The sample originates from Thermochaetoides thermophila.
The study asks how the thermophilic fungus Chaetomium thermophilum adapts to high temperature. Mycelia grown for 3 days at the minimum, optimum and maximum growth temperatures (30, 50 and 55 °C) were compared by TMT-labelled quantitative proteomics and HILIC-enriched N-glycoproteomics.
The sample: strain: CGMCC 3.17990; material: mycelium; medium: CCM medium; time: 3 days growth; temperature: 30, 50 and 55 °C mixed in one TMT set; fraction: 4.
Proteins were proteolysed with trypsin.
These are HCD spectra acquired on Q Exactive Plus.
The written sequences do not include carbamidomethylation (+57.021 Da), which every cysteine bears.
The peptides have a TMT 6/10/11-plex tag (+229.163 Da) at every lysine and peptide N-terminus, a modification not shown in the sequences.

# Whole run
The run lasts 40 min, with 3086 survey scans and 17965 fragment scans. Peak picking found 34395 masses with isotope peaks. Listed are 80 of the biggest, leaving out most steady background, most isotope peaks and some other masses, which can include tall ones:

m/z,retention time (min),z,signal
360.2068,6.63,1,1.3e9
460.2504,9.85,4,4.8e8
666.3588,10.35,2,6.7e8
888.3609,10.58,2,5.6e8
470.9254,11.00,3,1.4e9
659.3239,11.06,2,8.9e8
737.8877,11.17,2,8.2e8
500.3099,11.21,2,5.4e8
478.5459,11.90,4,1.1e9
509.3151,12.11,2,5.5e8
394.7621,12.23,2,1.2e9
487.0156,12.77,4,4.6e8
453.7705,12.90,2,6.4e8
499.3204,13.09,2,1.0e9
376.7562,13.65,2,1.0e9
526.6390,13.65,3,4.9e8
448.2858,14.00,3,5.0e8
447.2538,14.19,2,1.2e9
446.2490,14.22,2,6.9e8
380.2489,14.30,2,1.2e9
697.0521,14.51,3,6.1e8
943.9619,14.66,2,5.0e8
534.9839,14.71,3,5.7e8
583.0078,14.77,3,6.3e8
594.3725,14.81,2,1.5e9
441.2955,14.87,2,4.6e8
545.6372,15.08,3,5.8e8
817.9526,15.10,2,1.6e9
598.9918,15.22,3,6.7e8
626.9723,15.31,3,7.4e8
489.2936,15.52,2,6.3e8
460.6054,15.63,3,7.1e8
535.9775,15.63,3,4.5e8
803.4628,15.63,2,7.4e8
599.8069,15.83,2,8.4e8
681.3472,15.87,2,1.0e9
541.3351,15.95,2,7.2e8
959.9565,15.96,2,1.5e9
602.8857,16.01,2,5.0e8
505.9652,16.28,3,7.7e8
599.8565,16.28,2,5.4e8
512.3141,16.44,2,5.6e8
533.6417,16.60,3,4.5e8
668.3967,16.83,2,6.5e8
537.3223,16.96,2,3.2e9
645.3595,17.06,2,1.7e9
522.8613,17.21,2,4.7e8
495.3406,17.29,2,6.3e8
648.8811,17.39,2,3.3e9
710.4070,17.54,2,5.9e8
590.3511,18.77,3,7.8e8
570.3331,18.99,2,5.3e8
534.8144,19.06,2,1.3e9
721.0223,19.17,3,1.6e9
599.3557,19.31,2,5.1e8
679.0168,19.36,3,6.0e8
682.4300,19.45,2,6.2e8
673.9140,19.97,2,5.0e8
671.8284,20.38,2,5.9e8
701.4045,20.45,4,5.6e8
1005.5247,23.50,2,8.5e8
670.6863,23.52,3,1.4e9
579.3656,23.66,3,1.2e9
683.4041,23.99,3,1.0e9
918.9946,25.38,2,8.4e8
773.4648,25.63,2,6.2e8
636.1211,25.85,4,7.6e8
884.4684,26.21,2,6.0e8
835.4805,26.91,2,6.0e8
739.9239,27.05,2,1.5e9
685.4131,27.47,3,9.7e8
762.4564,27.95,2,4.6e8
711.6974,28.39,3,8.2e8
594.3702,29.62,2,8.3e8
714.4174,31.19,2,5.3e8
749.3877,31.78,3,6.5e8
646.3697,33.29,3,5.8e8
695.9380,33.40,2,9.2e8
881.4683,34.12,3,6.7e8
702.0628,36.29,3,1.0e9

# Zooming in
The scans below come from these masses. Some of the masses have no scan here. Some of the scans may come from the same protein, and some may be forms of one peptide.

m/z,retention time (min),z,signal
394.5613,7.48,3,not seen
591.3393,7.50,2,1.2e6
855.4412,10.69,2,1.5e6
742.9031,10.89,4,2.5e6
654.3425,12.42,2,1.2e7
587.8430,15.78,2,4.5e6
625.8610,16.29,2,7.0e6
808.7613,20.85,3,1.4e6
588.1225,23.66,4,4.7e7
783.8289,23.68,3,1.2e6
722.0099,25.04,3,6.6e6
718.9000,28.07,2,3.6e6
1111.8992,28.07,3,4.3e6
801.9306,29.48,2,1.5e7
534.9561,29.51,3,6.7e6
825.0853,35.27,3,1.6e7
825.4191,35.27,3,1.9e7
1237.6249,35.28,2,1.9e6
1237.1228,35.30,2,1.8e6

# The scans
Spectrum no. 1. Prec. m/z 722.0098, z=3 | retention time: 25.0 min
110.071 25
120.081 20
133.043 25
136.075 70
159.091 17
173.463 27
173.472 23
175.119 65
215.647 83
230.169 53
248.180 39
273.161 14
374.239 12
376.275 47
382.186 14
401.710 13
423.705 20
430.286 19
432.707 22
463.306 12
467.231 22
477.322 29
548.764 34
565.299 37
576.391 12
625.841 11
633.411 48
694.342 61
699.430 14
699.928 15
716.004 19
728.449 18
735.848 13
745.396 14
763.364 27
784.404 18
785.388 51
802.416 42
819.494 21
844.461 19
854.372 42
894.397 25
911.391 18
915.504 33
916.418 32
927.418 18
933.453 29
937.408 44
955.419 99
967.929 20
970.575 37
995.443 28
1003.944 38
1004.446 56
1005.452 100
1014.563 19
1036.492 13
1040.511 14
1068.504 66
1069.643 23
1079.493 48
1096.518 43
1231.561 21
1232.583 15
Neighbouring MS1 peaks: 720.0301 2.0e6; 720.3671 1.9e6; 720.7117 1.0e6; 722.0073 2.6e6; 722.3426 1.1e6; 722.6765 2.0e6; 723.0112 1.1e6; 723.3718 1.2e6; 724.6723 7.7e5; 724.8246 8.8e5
Fragment ions:
m/z 175.119: y1 +R
m/z 430.286: y3 +VR
m/z 215.647: y3^2+
m/z 273.161: y4^2+ +D
m/z 745.396: y6 +AE
m/z 802.416: y7 +G
m/z 401.710: y7^2+
m/z 933.453: y8 +M
m/z 467.231: y8^2+
m/z 1096.518: y9 +Y
m/z 548.764: y9^2+
m/z 735.848: y12^2+ +CTI
m/z 894.397: y15^2+ +GME
m/z 565.299: b3 +FGM
m/z 694.342: b4 +E
m/z 854.372: b5 +C
m/z 955.419: b6 +T
m/z 1068.504: b7 +I
m/z 1231.561: b8 +Y
m/z 784.404: y7-18
m/z 785.388: y7-17
m/z 1079.493: y9-17
m/z 937.408: b6-18
m/z 927.418: a6
m/z 1040.511: a7
m/z 716.004: prec-18^3+
m/z 120.081: immonium F
m/z 133.043: immonium C(cam)
m/z 136.075: immonium Y
m/z 230.169: intact tag
Peptide call: FGMECTIYMGAEDVRR (near certain)
From: Tryptophan synthase (CTHT_0000630, G0RYU7, Chaetomium thermophilum)

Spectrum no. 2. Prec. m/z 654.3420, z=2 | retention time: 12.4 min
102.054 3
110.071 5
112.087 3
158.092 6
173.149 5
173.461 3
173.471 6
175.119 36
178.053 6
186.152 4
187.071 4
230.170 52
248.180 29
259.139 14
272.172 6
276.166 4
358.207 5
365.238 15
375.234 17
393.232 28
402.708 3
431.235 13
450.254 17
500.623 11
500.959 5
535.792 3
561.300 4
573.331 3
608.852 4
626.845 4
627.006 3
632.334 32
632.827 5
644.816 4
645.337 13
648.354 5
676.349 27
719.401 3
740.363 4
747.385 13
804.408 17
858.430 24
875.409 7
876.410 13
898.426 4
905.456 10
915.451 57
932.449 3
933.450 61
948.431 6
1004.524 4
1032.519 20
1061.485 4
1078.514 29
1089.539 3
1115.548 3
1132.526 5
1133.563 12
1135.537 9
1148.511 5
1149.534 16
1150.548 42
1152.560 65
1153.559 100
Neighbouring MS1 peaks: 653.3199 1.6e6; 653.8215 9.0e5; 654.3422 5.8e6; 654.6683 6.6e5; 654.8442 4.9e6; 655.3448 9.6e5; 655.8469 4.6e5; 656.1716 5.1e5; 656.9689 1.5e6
Fragment ions:
m/z 175.119: y1 +R
m/z 276.166: y2 +T
m/z 375.234: y3 +V
m/z 561.300: y5 +GE
m/z 632.334: y6 +A
m/z 858.430: y8 +PE
m/z 915.451: y9 +G
m/z 393.232: b1 +Y
m/z 450.254: b2 +G
m/z 676.349: b4 +PE
m/z 747.385: b5 +A
m/z 804.408: b6 +G
m/z 933.450: b7 +E
m/z 1032.519: b8 +V
m/z 1133.563: b9 +T
m/z 158.092: y1-17
m/z 259.139: y2-17
m/z 358.207: y3-17
m/z 898.426: y9-17
m/z 1115.548: b9-18
m/z 365.238: a1
m/z 648.354: a4
m/z 905.456: a7
m/z 1004.524: a8
m/z 645.337: prec-18^2+
m/z 187.071: GE internal
m/z 102.054: immonium E
m/z 112.087: immonium R-17
m/z 230.170: intact tag
Peptide call: YGPEAGEVTR (near certain)
From: Senescence domain-containing protein (CTHT_0037910, G0S883, Chaetomium thermophilum)

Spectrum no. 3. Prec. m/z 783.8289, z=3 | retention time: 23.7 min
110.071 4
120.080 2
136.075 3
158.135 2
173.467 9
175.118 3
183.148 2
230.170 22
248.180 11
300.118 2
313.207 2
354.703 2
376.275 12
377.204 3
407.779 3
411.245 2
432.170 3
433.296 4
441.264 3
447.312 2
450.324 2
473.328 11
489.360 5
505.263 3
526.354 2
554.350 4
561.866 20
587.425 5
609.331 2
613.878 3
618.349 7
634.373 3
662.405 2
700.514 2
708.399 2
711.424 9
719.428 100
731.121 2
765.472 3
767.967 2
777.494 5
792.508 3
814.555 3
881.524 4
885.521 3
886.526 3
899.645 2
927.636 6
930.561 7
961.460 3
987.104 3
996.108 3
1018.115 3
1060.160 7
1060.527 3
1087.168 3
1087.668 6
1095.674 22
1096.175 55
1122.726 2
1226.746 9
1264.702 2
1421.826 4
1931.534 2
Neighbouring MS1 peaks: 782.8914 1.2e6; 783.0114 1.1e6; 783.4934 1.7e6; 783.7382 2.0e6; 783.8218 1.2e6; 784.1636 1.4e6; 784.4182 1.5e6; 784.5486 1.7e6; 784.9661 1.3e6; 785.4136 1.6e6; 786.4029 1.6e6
Fragment ions:
m/z 376.275: y1 +K
m/z 489.360: y2 +L
m/z 765.472: y4 +FE
m/z 1122.726: y5 +K
m/z 561.866: y5^2+
m/z 1421.826: y8 +PSD
m/z 711.424: y8^2+
m/z 767.967: y9^2+ +L
m/z 881.524: y11^2+ +LN
m/z 587.425: b1 +K
m/z 700.514: b2 +L
m/z 814.555: b3 +N
m/z 407.779: b3^2+
m/z 927.636: b4 +L
m/z 1226.746: b7 +PSD
m/z 613.878: b7^2+
m/z 792.508: b8^2+ +K
m/z 930.561: b10^2+ +FE
m/z 987.104: b11^2+ +L
m/z 899.645: a4
m/z 777.494: prec-18^3+
m/z 300.118: PSD internal
m/z 634.373: KFE internal
m/z 120.080: immonium F
m/z 230.170: intact tag
Peptide call: KLNLPSDKFELK selected as M+1 (near certain)
From: TUG ubiquitin-like domain-containing protein (CTHT_0054180, G0SBN2, Chaetomium thermophilum)

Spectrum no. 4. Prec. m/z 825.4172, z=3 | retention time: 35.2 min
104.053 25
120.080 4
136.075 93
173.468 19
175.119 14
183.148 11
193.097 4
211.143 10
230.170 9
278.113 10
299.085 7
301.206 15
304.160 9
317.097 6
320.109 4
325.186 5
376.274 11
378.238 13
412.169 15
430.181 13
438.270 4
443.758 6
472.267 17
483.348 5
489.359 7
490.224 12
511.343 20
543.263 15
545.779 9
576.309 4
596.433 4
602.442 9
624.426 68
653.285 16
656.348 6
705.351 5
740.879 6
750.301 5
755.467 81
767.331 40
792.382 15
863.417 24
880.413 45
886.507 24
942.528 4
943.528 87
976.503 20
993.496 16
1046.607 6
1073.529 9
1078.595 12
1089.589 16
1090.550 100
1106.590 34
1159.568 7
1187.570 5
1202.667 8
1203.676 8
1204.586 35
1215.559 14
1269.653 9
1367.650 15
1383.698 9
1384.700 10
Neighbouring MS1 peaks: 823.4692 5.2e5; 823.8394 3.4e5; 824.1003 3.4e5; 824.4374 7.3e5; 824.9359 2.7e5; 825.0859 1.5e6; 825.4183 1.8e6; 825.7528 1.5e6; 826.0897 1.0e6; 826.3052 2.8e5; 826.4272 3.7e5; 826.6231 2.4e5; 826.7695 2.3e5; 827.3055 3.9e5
Fragment ions:
m/z 175.119: y1 +R
m/z 304.160: y2 +E
m/z 490.224: y4 +GE
m/z 653.285: y5 +Y
m/z 767.331: y6 +N
m/z 880.413: y7 +L
m/z 993.496: y8 +L
m/z 1090.550: y9 +P
m/z 545.779: y9^2+
m/z 1204.586: y10 +N
m/z 1367.650: y11 +Y
m/z 301.206: b1 +A
m/z 511.343: b3 +PI
m/z 624.426: b4 +L
m/z 755.467: b5 +M
m/z 886.507: b6 +M
m/z 943.528: b7 +G
m/z 1106.590: b8 +Y
m/z 1269.653: b9 +Y
m/z 1383.698: b10 +N
m/z 750.301: y6-17
m/z 1073.529: y9-17
m/z 1187.570: y10-17
m/z 483.348: a3
m/z 596.433: a4
m/z 1078.595: a8
m/z 183.148: PI-28 internal
m/z 211.143: PI internal
m/z 278.113: YN internal
m/z 320.109: MMG internal
m/z 325.186: NPL internal
m/z 438.270: NPLL internal
m/z 104.053: immonium M
m/z 136.075: immonium Y
m/z 230.170: intact tag
m/z 1384.700: b10 isotope
Peptide call: APILMMGYYNPLLNYGEER selected as M+1 (near certain)
From: Tryptophan synthase (CTHT_0000630, G0RYU7, Chaetomium thermophilum)

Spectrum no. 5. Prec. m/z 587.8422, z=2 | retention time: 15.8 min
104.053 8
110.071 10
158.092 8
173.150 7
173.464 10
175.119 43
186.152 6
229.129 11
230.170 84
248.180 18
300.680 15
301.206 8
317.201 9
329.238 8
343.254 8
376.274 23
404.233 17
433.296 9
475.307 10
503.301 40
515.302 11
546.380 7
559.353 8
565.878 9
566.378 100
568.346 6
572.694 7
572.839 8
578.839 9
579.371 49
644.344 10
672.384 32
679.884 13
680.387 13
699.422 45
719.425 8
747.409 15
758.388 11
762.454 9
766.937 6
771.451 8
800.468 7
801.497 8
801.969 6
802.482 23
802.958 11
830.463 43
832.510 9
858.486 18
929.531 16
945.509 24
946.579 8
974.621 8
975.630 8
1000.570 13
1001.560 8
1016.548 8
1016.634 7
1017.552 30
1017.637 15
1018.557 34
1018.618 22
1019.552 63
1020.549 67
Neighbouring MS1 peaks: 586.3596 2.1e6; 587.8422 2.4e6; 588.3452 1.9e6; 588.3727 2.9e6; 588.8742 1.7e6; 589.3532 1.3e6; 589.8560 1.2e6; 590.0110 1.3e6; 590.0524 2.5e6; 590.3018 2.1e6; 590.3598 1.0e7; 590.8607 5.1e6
Fragment ions:
m/z 175.119: y1 +R
m/z 672.384: y6
m/z 771.451: y7 +V
m/z 858.486: y8 +S
m/z 317.201: b1 +S
m/z 404.233: b2 +S
m/z 503.301: b3 +V
m/z 699.422: b5 +PV
m/z 830.463: b6 +M
m/z 929.531: b7 +V
m/z 1000.570: b8 +A
m/z 158.092: y1-17
m/z 229.129: y2-17
m/z 475.307: a3
m/z 578.839: prec-18^2+
m/z 104.053: immonium M
m/z 230.170: intact tag
Peptide call: SSVPVMVAR (near certain)
From: Putative universal stress protein (CTHT_0042380, G0SAI2, Chaetomium thermophilum)

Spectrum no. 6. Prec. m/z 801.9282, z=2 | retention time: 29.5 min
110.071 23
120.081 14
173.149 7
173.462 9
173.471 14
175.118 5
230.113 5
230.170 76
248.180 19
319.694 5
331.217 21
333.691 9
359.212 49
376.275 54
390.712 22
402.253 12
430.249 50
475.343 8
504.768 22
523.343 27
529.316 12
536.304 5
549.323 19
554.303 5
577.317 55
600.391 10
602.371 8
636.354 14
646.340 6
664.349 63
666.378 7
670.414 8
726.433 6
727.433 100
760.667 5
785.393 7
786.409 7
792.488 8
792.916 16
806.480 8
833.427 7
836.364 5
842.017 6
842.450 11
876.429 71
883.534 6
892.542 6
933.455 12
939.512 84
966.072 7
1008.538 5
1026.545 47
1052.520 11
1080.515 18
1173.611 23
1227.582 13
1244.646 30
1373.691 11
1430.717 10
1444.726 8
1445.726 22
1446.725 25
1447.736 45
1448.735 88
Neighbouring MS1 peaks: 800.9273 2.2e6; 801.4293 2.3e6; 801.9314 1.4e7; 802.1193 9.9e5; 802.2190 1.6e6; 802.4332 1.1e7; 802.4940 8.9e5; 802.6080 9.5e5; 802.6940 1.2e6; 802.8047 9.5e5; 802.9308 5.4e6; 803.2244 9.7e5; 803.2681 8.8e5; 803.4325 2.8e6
Fragment ions:
m/z 376.275: y1 +K
m/z 523.343: y2 +F
m/z 670.414: y3 +F
m/z 727.433: y4 +G
m/z 939.512: y6 +PD
m/z 1026.545: y7 +S
m/z 1173.611: y8 +F
m/z 1244.646: y9 +A
m/z 359.212: b1 +E
m/z 430.249: b2 +A
m/z 577.317: b3 +F
m/z 664.349: b4 +S
m/z 876.429: b6 +PD
m/z 933.455: b7 +G
m/z 1080.515: b8 +F
m/z 1227.582: b9 +F
m/z 1008.538: y7-18
m/z 504.768: y7-18^2+
m/z 646.340: b4-18
m/z 331.217: a1
m/z 402.253: a2
m/z 549.323: a3
m/z 636.354: a4
m/z 1052.520: a8
m/z 120.081: immonium F
m/z 230.170: intact tag
Peptide call: EAFSPDGFFK (near certain)
From: Uncharacterized protein (CTHT_0054110, G0SBM5, Chaetomium thermophilum)

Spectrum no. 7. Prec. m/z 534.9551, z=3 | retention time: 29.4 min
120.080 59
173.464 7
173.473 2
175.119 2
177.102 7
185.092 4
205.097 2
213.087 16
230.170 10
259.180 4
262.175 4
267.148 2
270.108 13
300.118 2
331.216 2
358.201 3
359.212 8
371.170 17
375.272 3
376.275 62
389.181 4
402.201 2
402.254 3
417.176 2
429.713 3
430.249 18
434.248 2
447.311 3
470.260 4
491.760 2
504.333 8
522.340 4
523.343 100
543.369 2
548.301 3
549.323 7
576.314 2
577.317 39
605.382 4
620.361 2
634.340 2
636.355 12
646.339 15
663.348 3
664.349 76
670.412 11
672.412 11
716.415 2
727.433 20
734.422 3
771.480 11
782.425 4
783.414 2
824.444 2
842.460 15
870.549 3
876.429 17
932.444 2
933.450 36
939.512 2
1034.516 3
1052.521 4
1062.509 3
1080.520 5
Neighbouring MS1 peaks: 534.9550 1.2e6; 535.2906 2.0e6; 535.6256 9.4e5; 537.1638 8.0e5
The same neutral mass as scan 6, in a different charge state and at about the same time. Recurring here: that scan's b6, b7, b8, y1, y2, y3, y4 and y6.
Fragment ions:
m/z 376.275: y1 +K
m/z 523.343: y2 +F
m/z 262.175: y2^2+
m/z 670.412: y3 +F
m/z 727.433: y4 +G
m/z 842.460: y5 +D
m/z 939.512: y6 +P
m/z 470.260: y6^2+
m/z 359.212: b1 +E
m/z 430.249: b2 +A
m/z 577.317: b3 +F
m/z 664.349: b4 +S
m/z 876.429: b6 +PD
m/z 933.450: b7 +G
m/z 1080.520: b8 +F
m/z 824.444: y5-18
m/z 646.339: b4-18
m/z 1062.509: b8-18
m/z 331.216: a1
m/z 402.254: a2
m/z 549.323: a3
m/z 636.355: a4
m/z 1052.521: a8
m/z 177.102: GF-28 internal
m/z 185.092: SP internal
m/z 205.097: GF internal
m/z 213.087: PD internal
m/z 270.108: PDG internal
m/z 300.118: SPD internal
m/z 417.176: PDGF internal
m/z 120.080: immonium F
m/z 230.170: intact tag
Peptide call: EAFSPDGFFK (near certain)
From: Uncharacterized protein (CTHT_0054110, G0SBM5, Chaetomium thermophilum)

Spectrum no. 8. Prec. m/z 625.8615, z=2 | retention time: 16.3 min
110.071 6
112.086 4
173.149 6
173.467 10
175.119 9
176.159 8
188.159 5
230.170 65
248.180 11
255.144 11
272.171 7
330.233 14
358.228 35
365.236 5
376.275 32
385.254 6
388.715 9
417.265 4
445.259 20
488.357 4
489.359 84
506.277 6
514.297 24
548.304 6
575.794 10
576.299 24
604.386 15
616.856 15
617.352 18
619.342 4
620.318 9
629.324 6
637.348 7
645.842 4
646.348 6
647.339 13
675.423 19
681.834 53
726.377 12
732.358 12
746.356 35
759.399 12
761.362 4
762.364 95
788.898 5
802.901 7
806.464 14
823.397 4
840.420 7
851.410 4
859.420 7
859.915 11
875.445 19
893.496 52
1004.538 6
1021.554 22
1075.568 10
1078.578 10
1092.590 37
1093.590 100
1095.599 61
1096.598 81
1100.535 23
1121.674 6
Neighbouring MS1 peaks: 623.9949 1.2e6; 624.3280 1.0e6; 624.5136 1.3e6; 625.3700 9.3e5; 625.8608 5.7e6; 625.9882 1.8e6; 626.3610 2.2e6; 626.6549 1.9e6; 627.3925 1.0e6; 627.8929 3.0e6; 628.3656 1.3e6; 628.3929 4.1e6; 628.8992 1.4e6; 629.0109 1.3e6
Fragment ions:
m/z 376.275: y1 +K
m/z 489.359: y2 +L
m/z 604.386: y3 +D
m/z 675.423: y4 +A
m/z 806.464: y5 +M
m/z 893.496: y6 +S
m/z 358.228: b1 +Q
m/z 445.259: b2 +S
m/z 576.299: b3 +M
m/z 647.339: b4 +A
m/z 762.364: b5 +D
m/z 875.445: b6 +L
m/z 629.324: b4-18
m/z 330.233: a1
m/z 417.265: a2
m/z 548.304: a3
m/z 619.342: a4
m/z 616.856: prec-18^2+
m/z 617.352: prec-17^2+
m/z 230.170: intact tag
Peptide call: QSMADLK (near certain)
From: Guanine nucleotide-binding protein subunit gamma (CTHT_0069370, G0SHB0, Chaetomium thermophilum)

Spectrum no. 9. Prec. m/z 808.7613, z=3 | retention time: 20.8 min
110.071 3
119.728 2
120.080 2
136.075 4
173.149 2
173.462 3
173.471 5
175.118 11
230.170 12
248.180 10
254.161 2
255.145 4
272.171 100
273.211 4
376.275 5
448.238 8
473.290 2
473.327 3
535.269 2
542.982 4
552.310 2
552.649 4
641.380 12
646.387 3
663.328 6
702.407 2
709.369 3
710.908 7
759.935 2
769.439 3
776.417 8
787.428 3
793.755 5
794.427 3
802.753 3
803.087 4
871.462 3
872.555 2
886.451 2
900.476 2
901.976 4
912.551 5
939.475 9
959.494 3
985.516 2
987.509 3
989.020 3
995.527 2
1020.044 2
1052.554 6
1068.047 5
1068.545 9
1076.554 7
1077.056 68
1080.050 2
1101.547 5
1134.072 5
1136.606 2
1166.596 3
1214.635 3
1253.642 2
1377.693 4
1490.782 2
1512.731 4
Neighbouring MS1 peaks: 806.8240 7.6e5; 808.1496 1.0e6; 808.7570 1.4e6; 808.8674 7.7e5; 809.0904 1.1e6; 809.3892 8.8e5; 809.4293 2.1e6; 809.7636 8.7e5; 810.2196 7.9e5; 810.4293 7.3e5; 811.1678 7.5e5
Fragment ions:
m/z 175.118: y1 +R
m/z 272.171: y2 +P
m/z 912.551: y6
m/z 989.020: y15^2+
m/z 448.238: b1 +W(diox)
m/z 535.269: b2 +S
m/z 663.328: b3 +Q
m/z 776.417: b4 +L
m/z 939.475: b5 +Y
m/z 1052.554: b6 +L
m/z 1166.596: b7 +N
m/z 1253.642: b8 +S
m/z 1512.731: b10 +MQ
m/z 1077.056: b14^2+
m/z 254.161: y2-18
m/z 255.145: y2-17
m/z 1068.047: b14-18^2+
m/z 1068.545: b14-17^2+
m/z 802.753: prec-18^3+
m/z 803.087: prec-17^3+
m/z 473.290: KD internal
m/z 641.380: PAKD internal
m/z 136.075: immonium Y
m/z 230.170: intact tag
Peptide call: W(diox)SQLYLNSMQPAKDPR (very likely)
From: S-adenosyl-L-methionine-dependent methyltransferase (CTHT_0029470, G0S859, Chaetomium thermophilum)

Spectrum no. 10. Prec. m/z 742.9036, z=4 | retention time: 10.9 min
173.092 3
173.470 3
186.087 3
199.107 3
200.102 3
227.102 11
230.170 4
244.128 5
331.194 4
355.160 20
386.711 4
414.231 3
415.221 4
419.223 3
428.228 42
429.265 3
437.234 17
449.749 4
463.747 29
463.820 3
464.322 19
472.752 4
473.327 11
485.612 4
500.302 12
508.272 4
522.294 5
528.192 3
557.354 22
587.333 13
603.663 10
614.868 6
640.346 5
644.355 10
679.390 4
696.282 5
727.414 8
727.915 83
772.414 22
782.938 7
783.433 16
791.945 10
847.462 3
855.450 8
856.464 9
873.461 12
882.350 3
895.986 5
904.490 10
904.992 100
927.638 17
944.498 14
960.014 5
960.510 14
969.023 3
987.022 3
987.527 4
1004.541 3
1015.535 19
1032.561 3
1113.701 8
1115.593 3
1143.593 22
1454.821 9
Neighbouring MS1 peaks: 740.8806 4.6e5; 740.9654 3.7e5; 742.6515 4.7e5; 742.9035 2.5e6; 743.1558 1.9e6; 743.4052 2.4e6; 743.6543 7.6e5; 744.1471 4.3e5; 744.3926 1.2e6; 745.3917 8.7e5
Fragment ions: -
Peptide call: unknown

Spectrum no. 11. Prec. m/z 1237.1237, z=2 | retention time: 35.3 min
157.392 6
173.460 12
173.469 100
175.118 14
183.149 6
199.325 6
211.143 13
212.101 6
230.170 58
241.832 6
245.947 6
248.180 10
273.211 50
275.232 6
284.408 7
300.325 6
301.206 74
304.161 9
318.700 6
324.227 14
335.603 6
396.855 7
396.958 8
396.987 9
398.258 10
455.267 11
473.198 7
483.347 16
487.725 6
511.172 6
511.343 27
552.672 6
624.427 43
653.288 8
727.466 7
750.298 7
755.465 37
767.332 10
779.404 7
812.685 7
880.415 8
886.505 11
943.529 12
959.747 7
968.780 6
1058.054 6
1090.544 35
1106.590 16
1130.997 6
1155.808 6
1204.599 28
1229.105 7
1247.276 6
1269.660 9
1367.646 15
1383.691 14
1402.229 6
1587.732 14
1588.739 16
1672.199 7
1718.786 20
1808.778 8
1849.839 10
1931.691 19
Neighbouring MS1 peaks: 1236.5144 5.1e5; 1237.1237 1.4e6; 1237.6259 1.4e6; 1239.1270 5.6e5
Fragment ions:
m/z 175.118: y1 +R
m/z 304.161: y2 +E
m/z 653.288: y5 +YGE
m/z 767.332: y6 +N
m/z 880.415: y7 +L
m/z 1090.544: y9 +PL
m/z 1204.599: y10 +N
m/z 1367.646: y11 +Y
m/z 1587.732: y13 +GY
m/z 1718.786: y14 +M
m/z 1849.839: y15 +M
m/z 301.206: b1 +A
m/z 398.258: b2 +P
m/z 511.343: b3 +I
m/z 624.427: b4 +L
m/z 755.465: b5 +M
m/z 886.505: b6 +M
m/z 943.529: b7 +G
m/z 1106.590: b8 +Y
m/z 1269.660: b9 +Y
m/z 1383.691: b10 +N
m/z 473.198: y4-17
m/z 750.298: y6-17
m/z 273.211: a1
m/z 483.347: a3
m/z 183.149: PI-28 internal
m/z 211.143: PI internal
m/z 212.101: NP internal
m/z 324.227: PIL internal
m/z 455.267: PILM internal
m/z 230.170: intact tag
m/z 1588.739: y13 isotope
Peptide call: APILMMGYYNPLLNYGEER (near certain)
From: Tryptophan synthase (CTHT_0000630, G0RYU7, Chaetomium thermophilum)

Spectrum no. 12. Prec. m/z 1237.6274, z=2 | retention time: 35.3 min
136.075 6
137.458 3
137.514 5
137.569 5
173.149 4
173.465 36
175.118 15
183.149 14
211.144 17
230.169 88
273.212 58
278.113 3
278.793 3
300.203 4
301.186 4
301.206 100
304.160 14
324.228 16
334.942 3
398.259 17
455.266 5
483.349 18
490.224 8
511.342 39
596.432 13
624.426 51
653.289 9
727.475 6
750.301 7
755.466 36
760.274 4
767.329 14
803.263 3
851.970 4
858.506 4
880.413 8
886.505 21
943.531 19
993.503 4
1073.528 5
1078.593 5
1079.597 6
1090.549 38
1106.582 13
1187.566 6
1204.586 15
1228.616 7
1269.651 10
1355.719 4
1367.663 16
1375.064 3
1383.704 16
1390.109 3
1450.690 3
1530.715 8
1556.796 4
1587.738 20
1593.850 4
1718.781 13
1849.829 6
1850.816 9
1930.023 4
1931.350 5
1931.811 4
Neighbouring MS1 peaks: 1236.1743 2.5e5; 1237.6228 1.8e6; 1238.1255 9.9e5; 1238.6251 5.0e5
Fragment ions:
m/z 175.118: y1 +R
m/z 304.160: y2 +E
m/z 490.224: y4 +GE
m/z 653.289: y5 +Y
m/z 767.329: y6 +N
m/z 880.413: y7 +L
m/z 993.503: y8 +L
m/z 1090.549: y9 +P
m/z 1204.586: y10 +N
m/z 1367.663: y11 +Y
m/z 1530.715: y12 +Y
m/z 1587.738: y13 +G
m/z 1718.781: y14 +M
m/z 1849.829: y15 +M
m/z 301.206: b1 +A
m/z 398.259: b2 +P
m/z 511.342: b3 +I
m/z 624.426: b4 +L
m/z 755.466: b5 +M
m/z 886.505: b6 +M
m/z 943.531: b7 +G
m/z 1106.582: b8 +Y
m/z 1269.651: b9 +Y
m/z 1383.704: b10 +N
m/z 750.301: y6-17
m/z 1073.528: y9-17
m/z 1187.566: y10-17
m/z 273.212: a1
m/z 483.349: a3
m/z 596.432: a4
m/z 727.475: a5
m/z 858.506: a6
m/z 1078.593: a8
m/z 1228.616: prec-17^2+
m/z 183.149: PI-28 internal
m/z 211.144: PI internal
m/z 278.113: YN internal
m/z 324.228: PIL internal
m/z 455.266: PILM internal
m/z 136.075: immonium Y
m/z 230.169: intact tag
m/z 1079.597: a8 isotope
Peptide call: APILMMGYYNPLLNYGEER selected as M+1 (near certain)
From: Tryptophan synthase (CTHT_0000630, G0RYU7, Chaetomium thermophilum)

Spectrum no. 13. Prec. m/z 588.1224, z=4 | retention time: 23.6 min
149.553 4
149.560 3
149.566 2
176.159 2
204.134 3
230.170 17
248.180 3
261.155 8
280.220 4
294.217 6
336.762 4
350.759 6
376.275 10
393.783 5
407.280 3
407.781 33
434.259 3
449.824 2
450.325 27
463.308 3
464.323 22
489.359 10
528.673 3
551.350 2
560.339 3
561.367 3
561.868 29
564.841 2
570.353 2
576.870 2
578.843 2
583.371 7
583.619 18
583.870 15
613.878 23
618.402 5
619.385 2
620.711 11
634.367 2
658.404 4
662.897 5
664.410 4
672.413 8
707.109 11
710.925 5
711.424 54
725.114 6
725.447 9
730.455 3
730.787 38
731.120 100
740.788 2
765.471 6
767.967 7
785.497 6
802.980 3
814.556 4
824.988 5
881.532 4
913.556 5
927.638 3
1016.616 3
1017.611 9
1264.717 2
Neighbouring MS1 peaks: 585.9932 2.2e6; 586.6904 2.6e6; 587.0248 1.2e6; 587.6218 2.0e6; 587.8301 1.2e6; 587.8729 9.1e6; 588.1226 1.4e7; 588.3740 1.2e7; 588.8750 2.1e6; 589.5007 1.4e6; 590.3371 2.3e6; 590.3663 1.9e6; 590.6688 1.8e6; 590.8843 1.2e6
Fragment ions:
m/z 376.275: y1 +K
m/z 489.359: y2 +L
m/z 618.402: y3 +E
m/z 765.471: y4 +F
m/z 561.868: y5^2+ +K
m/z 619.385: y6^2+ +D
m/z 662.897: y7^2+ +S
m/z 711.424: y8^2+ +P
m/z 767.967: y9^2+ +L
m/z 824.988: y10^2+ +N
m/z 881.532: y11^2+ +L
m/z 294.217: b1^2+ +K
m/z 350.759: b2^2+ +L
m/z 814.556: b3 +N
m/z 407.781: b3^2+
m/z 927.638: b4 +L
m/z 464.323: b4^2+
m/z 613.878: b7^2+ +PSD
m/z 528.673: b8^3+ +K
m/z 620.711: b10^3+ +FE
m/z 658.404: b11^3+ +L
m/z 583.371: prec-18^4+
m/z 583.619: prec-17^4+
m/z 230.170: intact tag
m/z 583.870: prec-17^4+ isotope
Peptide call: KLNLPSDKFELK selected as M+1 (near certain)
From: TUG ubiquitin-like domain-containing protein (CTHT_0054180, G0SBN2, Chaetomium thermophilum)

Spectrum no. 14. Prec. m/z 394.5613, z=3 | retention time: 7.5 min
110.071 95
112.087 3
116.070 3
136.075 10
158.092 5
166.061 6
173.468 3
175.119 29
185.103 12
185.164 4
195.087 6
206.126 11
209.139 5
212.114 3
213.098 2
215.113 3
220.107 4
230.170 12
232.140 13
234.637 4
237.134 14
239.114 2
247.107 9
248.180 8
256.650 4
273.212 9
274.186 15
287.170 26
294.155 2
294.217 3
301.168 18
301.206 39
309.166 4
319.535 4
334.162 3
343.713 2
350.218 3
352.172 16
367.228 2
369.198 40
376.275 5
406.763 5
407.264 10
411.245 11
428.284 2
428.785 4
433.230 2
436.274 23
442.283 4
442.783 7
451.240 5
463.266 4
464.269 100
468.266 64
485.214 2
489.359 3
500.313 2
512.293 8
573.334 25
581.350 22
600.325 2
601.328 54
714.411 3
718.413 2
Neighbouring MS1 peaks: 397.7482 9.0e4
Fragment ions:
m/z 175.119: y1 +R
m/z 232.140: y2 +G
m/z 369.198: y3 +H
m/z 185.103: y3^2+
m/z 468.266: y4 +V
m/z 234.637: y4^2+
m/z 581.350: y5 +I
m/z 718.413: y6 +H
m/z 301.206: b1 +A
m/z 464.269: b2 +Y
m/z 601.328: b3 +H
m/z 301.168: b3^2+
m/z 714.411: b4 +I
m/z 158.092: y1-17
m/z 215.113: y2-17
m/z 352.172: y3-17
m/z 451.240: y4-17
m/z 273.212: a1
m/z 436.274: a2
m/z 573.334: a3
m/z 195.087: HG internal
m/z 209.139: VH-28 internal
m/z 237.134: VH internal
m/z 294.155: VHG internal
m/z 350.218: HIV internal
m/z 110.071: immonium H
m/z 112.087: immonium R-17
m/z 136.075: immonium Y
m/z 230.170: intact tag
Peptide call: AYHIVHGR (near certain)
From: Senescence domain-containing protein (CTHT_0037910, G0S883, Chaetomium thermophilum)

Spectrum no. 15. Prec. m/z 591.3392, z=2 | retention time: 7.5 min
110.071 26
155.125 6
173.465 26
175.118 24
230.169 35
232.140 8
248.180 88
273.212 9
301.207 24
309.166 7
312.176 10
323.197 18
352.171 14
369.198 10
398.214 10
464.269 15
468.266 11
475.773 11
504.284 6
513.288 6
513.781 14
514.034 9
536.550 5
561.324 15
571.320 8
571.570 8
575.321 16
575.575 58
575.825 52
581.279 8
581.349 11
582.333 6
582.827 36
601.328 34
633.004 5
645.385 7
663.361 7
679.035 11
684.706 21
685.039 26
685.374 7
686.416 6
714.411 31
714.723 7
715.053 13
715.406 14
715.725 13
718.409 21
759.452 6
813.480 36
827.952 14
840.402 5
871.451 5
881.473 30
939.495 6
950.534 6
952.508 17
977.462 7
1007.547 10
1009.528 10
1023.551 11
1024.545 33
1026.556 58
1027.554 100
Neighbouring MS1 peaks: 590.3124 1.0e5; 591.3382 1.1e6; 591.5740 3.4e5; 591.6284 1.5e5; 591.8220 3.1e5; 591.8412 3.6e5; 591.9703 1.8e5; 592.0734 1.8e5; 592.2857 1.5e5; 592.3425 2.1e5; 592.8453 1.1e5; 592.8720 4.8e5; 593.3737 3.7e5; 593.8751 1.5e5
Same neutral mass as scan 14, in a different charge state and at about the same time. The peaks in common include that scan's b3, b4, y1, y2, y3, y4, y5 and y6.
Fragment ions:
m/z 175.118: y1 +R
m/z 232.140: y2 +G
m/z 369.198: y3 +H
m/z 468.266: y4 +V
m/z 581.349: y5 +I
m/z 718.409: y6 +H
m/z 881.473: y7 +Y
m/z 301.207: b1 +A
m/z 464.269: b2 +Y
m/z 601.328: b3 +H
m/z 714.411: b4 +I
m/z 813.480: b5 +V
m/z 950.534: b6 +H
m/z 475.773: b6^2+
m/z 504.284: b7^2+ +G
m/z 352.171: y3-17
m/z 273.212: a1
m/z 686.416: a4
m/z 582.333: prec-18^2+
m/z 582.827: prec-17^2+
m/z 110.071: immonium H
m/z 230.169: intact tag
Peptide call: AYHIVHGR (near certain)
From: Senescence domain-containing protein (CTHT_0037910, G0S883, Chaetomium thermophilum)

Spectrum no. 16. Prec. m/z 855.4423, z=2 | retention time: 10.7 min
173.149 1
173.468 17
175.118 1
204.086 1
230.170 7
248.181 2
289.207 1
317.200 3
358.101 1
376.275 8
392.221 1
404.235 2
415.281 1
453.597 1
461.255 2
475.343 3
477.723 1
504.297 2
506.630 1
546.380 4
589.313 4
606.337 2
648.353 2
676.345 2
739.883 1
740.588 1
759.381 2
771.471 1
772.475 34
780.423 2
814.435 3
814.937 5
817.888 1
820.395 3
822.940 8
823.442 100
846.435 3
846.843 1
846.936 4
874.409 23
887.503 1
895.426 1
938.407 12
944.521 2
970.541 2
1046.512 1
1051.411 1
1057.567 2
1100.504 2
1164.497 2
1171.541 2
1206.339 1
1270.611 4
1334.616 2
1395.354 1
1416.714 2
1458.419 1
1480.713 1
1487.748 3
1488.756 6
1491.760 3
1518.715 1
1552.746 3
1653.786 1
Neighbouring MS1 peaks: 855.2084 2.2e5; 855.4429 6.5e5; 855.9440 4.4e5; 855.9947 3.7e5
Fragment ions:
m/z 376.275: y1 +K
m/z 475.343: y2 +V
m/z 546.380: y3 +A
m/z 772.475: y5 +PE
m/z 887.503: y6 +D
m/z 317.200: b1 +S
m/z 404.235: b2 +S
m/z 461.255: b3 +G
m/z 589.313: b4 +Q
m/z 676.345: b5 +S
m/z 938.407: b7 +M(ox)D
m/z 1164.497: b9 +PE
m/z 1334.616: b11 +AV
m/z 970.541: y7-64
m/z 1057.567: y8-64
m/z 759.381: b6-64
m/z 874.409: b7-64
m/z 1100.504: b9-64
m/z 1171.541: b10-64
m/z 1270.611: b11-64
m/z 289.207: a1
m/z 648.353: a5
m/z 823.442: prec-64^2+
m/z 846.435: prec-18^2+
m/z 230.170: intact tag
m/z 846.936: prec-18^2+ isotope
Peptide call: SSGQSM(ox)DPEAVK (near certain)
From: TUG ubiquitin-like domain-containing protein (CTHT_0054180, G0SBN2, Chaetomium thermophilum)

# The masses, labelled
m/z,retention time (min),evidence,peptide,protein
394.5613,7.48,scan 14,AYHIVHGR,Senescence domain-containing protein (G0S883)
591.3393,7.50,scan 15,AYHIVHGR,Senescence domain-containing protein (G0S883)
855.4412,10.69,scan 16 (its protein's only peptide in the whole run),SSGQSM(ox)DPEAVK,TUG ubiquitin-like domain-containing protein (G0SBN2) (rests on one peptide)
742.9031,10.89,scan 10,no label,-
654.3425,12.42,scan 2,YGPEAGEVTR,Senescence domain-containing protein (G0S883)
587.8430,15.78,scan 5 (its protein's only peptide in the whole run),SSVPVMVAR,Putative universal stress protein (G0SAI2) (rests on one peptide)
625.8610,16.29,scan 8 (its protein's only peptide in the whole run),QSMADLK,Guanine nucleotide-binding protein subunit gamma (G0SHB0) (rests on one peptide)
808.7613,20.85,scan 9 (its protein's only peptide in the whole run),W(diox)SQLYLNSMQPAKDPR,S-adenosyl-L-methionine-dependent methyltransferase (G0S859) (rests on one peptide)
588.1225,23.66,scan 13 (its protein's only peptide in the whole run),KLNLPSDKFELK selected as M+1,TUG ubiquitin-like domain-containing protein (G0SBN2) (rests on one peptide)
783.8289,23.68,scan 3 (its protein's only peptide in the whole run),KLNLPSDKFELK selected as M+1,TUG ubiquitin-like domain-containing protein (G0SBN2) (rests on one peptide)
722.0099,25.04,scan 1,FGMECTIYMGAEDVRR,Tryptophan synthase (G0RYU7)
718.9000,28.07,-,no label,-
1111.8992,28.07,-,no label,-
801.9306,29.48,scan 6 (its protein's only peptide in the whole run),EAFSPDGFFK,Uncharacterized protein (G0SBM5) (rests on one peptide)
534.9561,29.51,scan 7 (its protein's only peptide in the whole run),EAFSPDGFFK,Uncharacterized protein (G0SBM5) (rests on one peptide)
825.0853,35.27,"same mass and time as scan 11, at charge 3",APILMMGYYNPLLNYGEER,Tryptophan synthase (G0RYU7)
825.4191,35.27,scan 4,APILMMGYYNPLLNYGEER selected as M+1,Tryptophan synthase (G0RYU7)
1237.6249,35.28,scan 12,APILMMGYYNPLLNYGEER selected as M+1,Tryptophan synthase (G0RYU7)
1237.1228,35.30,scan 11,APILMMGYYNPLLNYGEER,Tryptophan synthase (G0RYU7)

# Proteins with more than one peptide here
- Scans 1, 4, 11 and 12: 2 peptides of Tryptophan synthase (CTHT_0000630, G0RYU7, Chaetomium thermophilum). These scans cover residues 95-113 and 427-442 of its 704 residues.
- Scans 2, 14 and 15: 2 peptides of Senescence domain-containing protein (CTHT_0037910, G0S883, Chaetomium thermophilum). These scans cover residues 19-26 and 425-434 of its 506 residues.
- Scans 3, 13 and 16: 2 peptides of TUG ubiquitin-like domain-containing protein (CTHT_0054180, G0SBN2, Chaetomium thermophilum). These scans cover residues 35-46 and 450-461 of its 474 residues.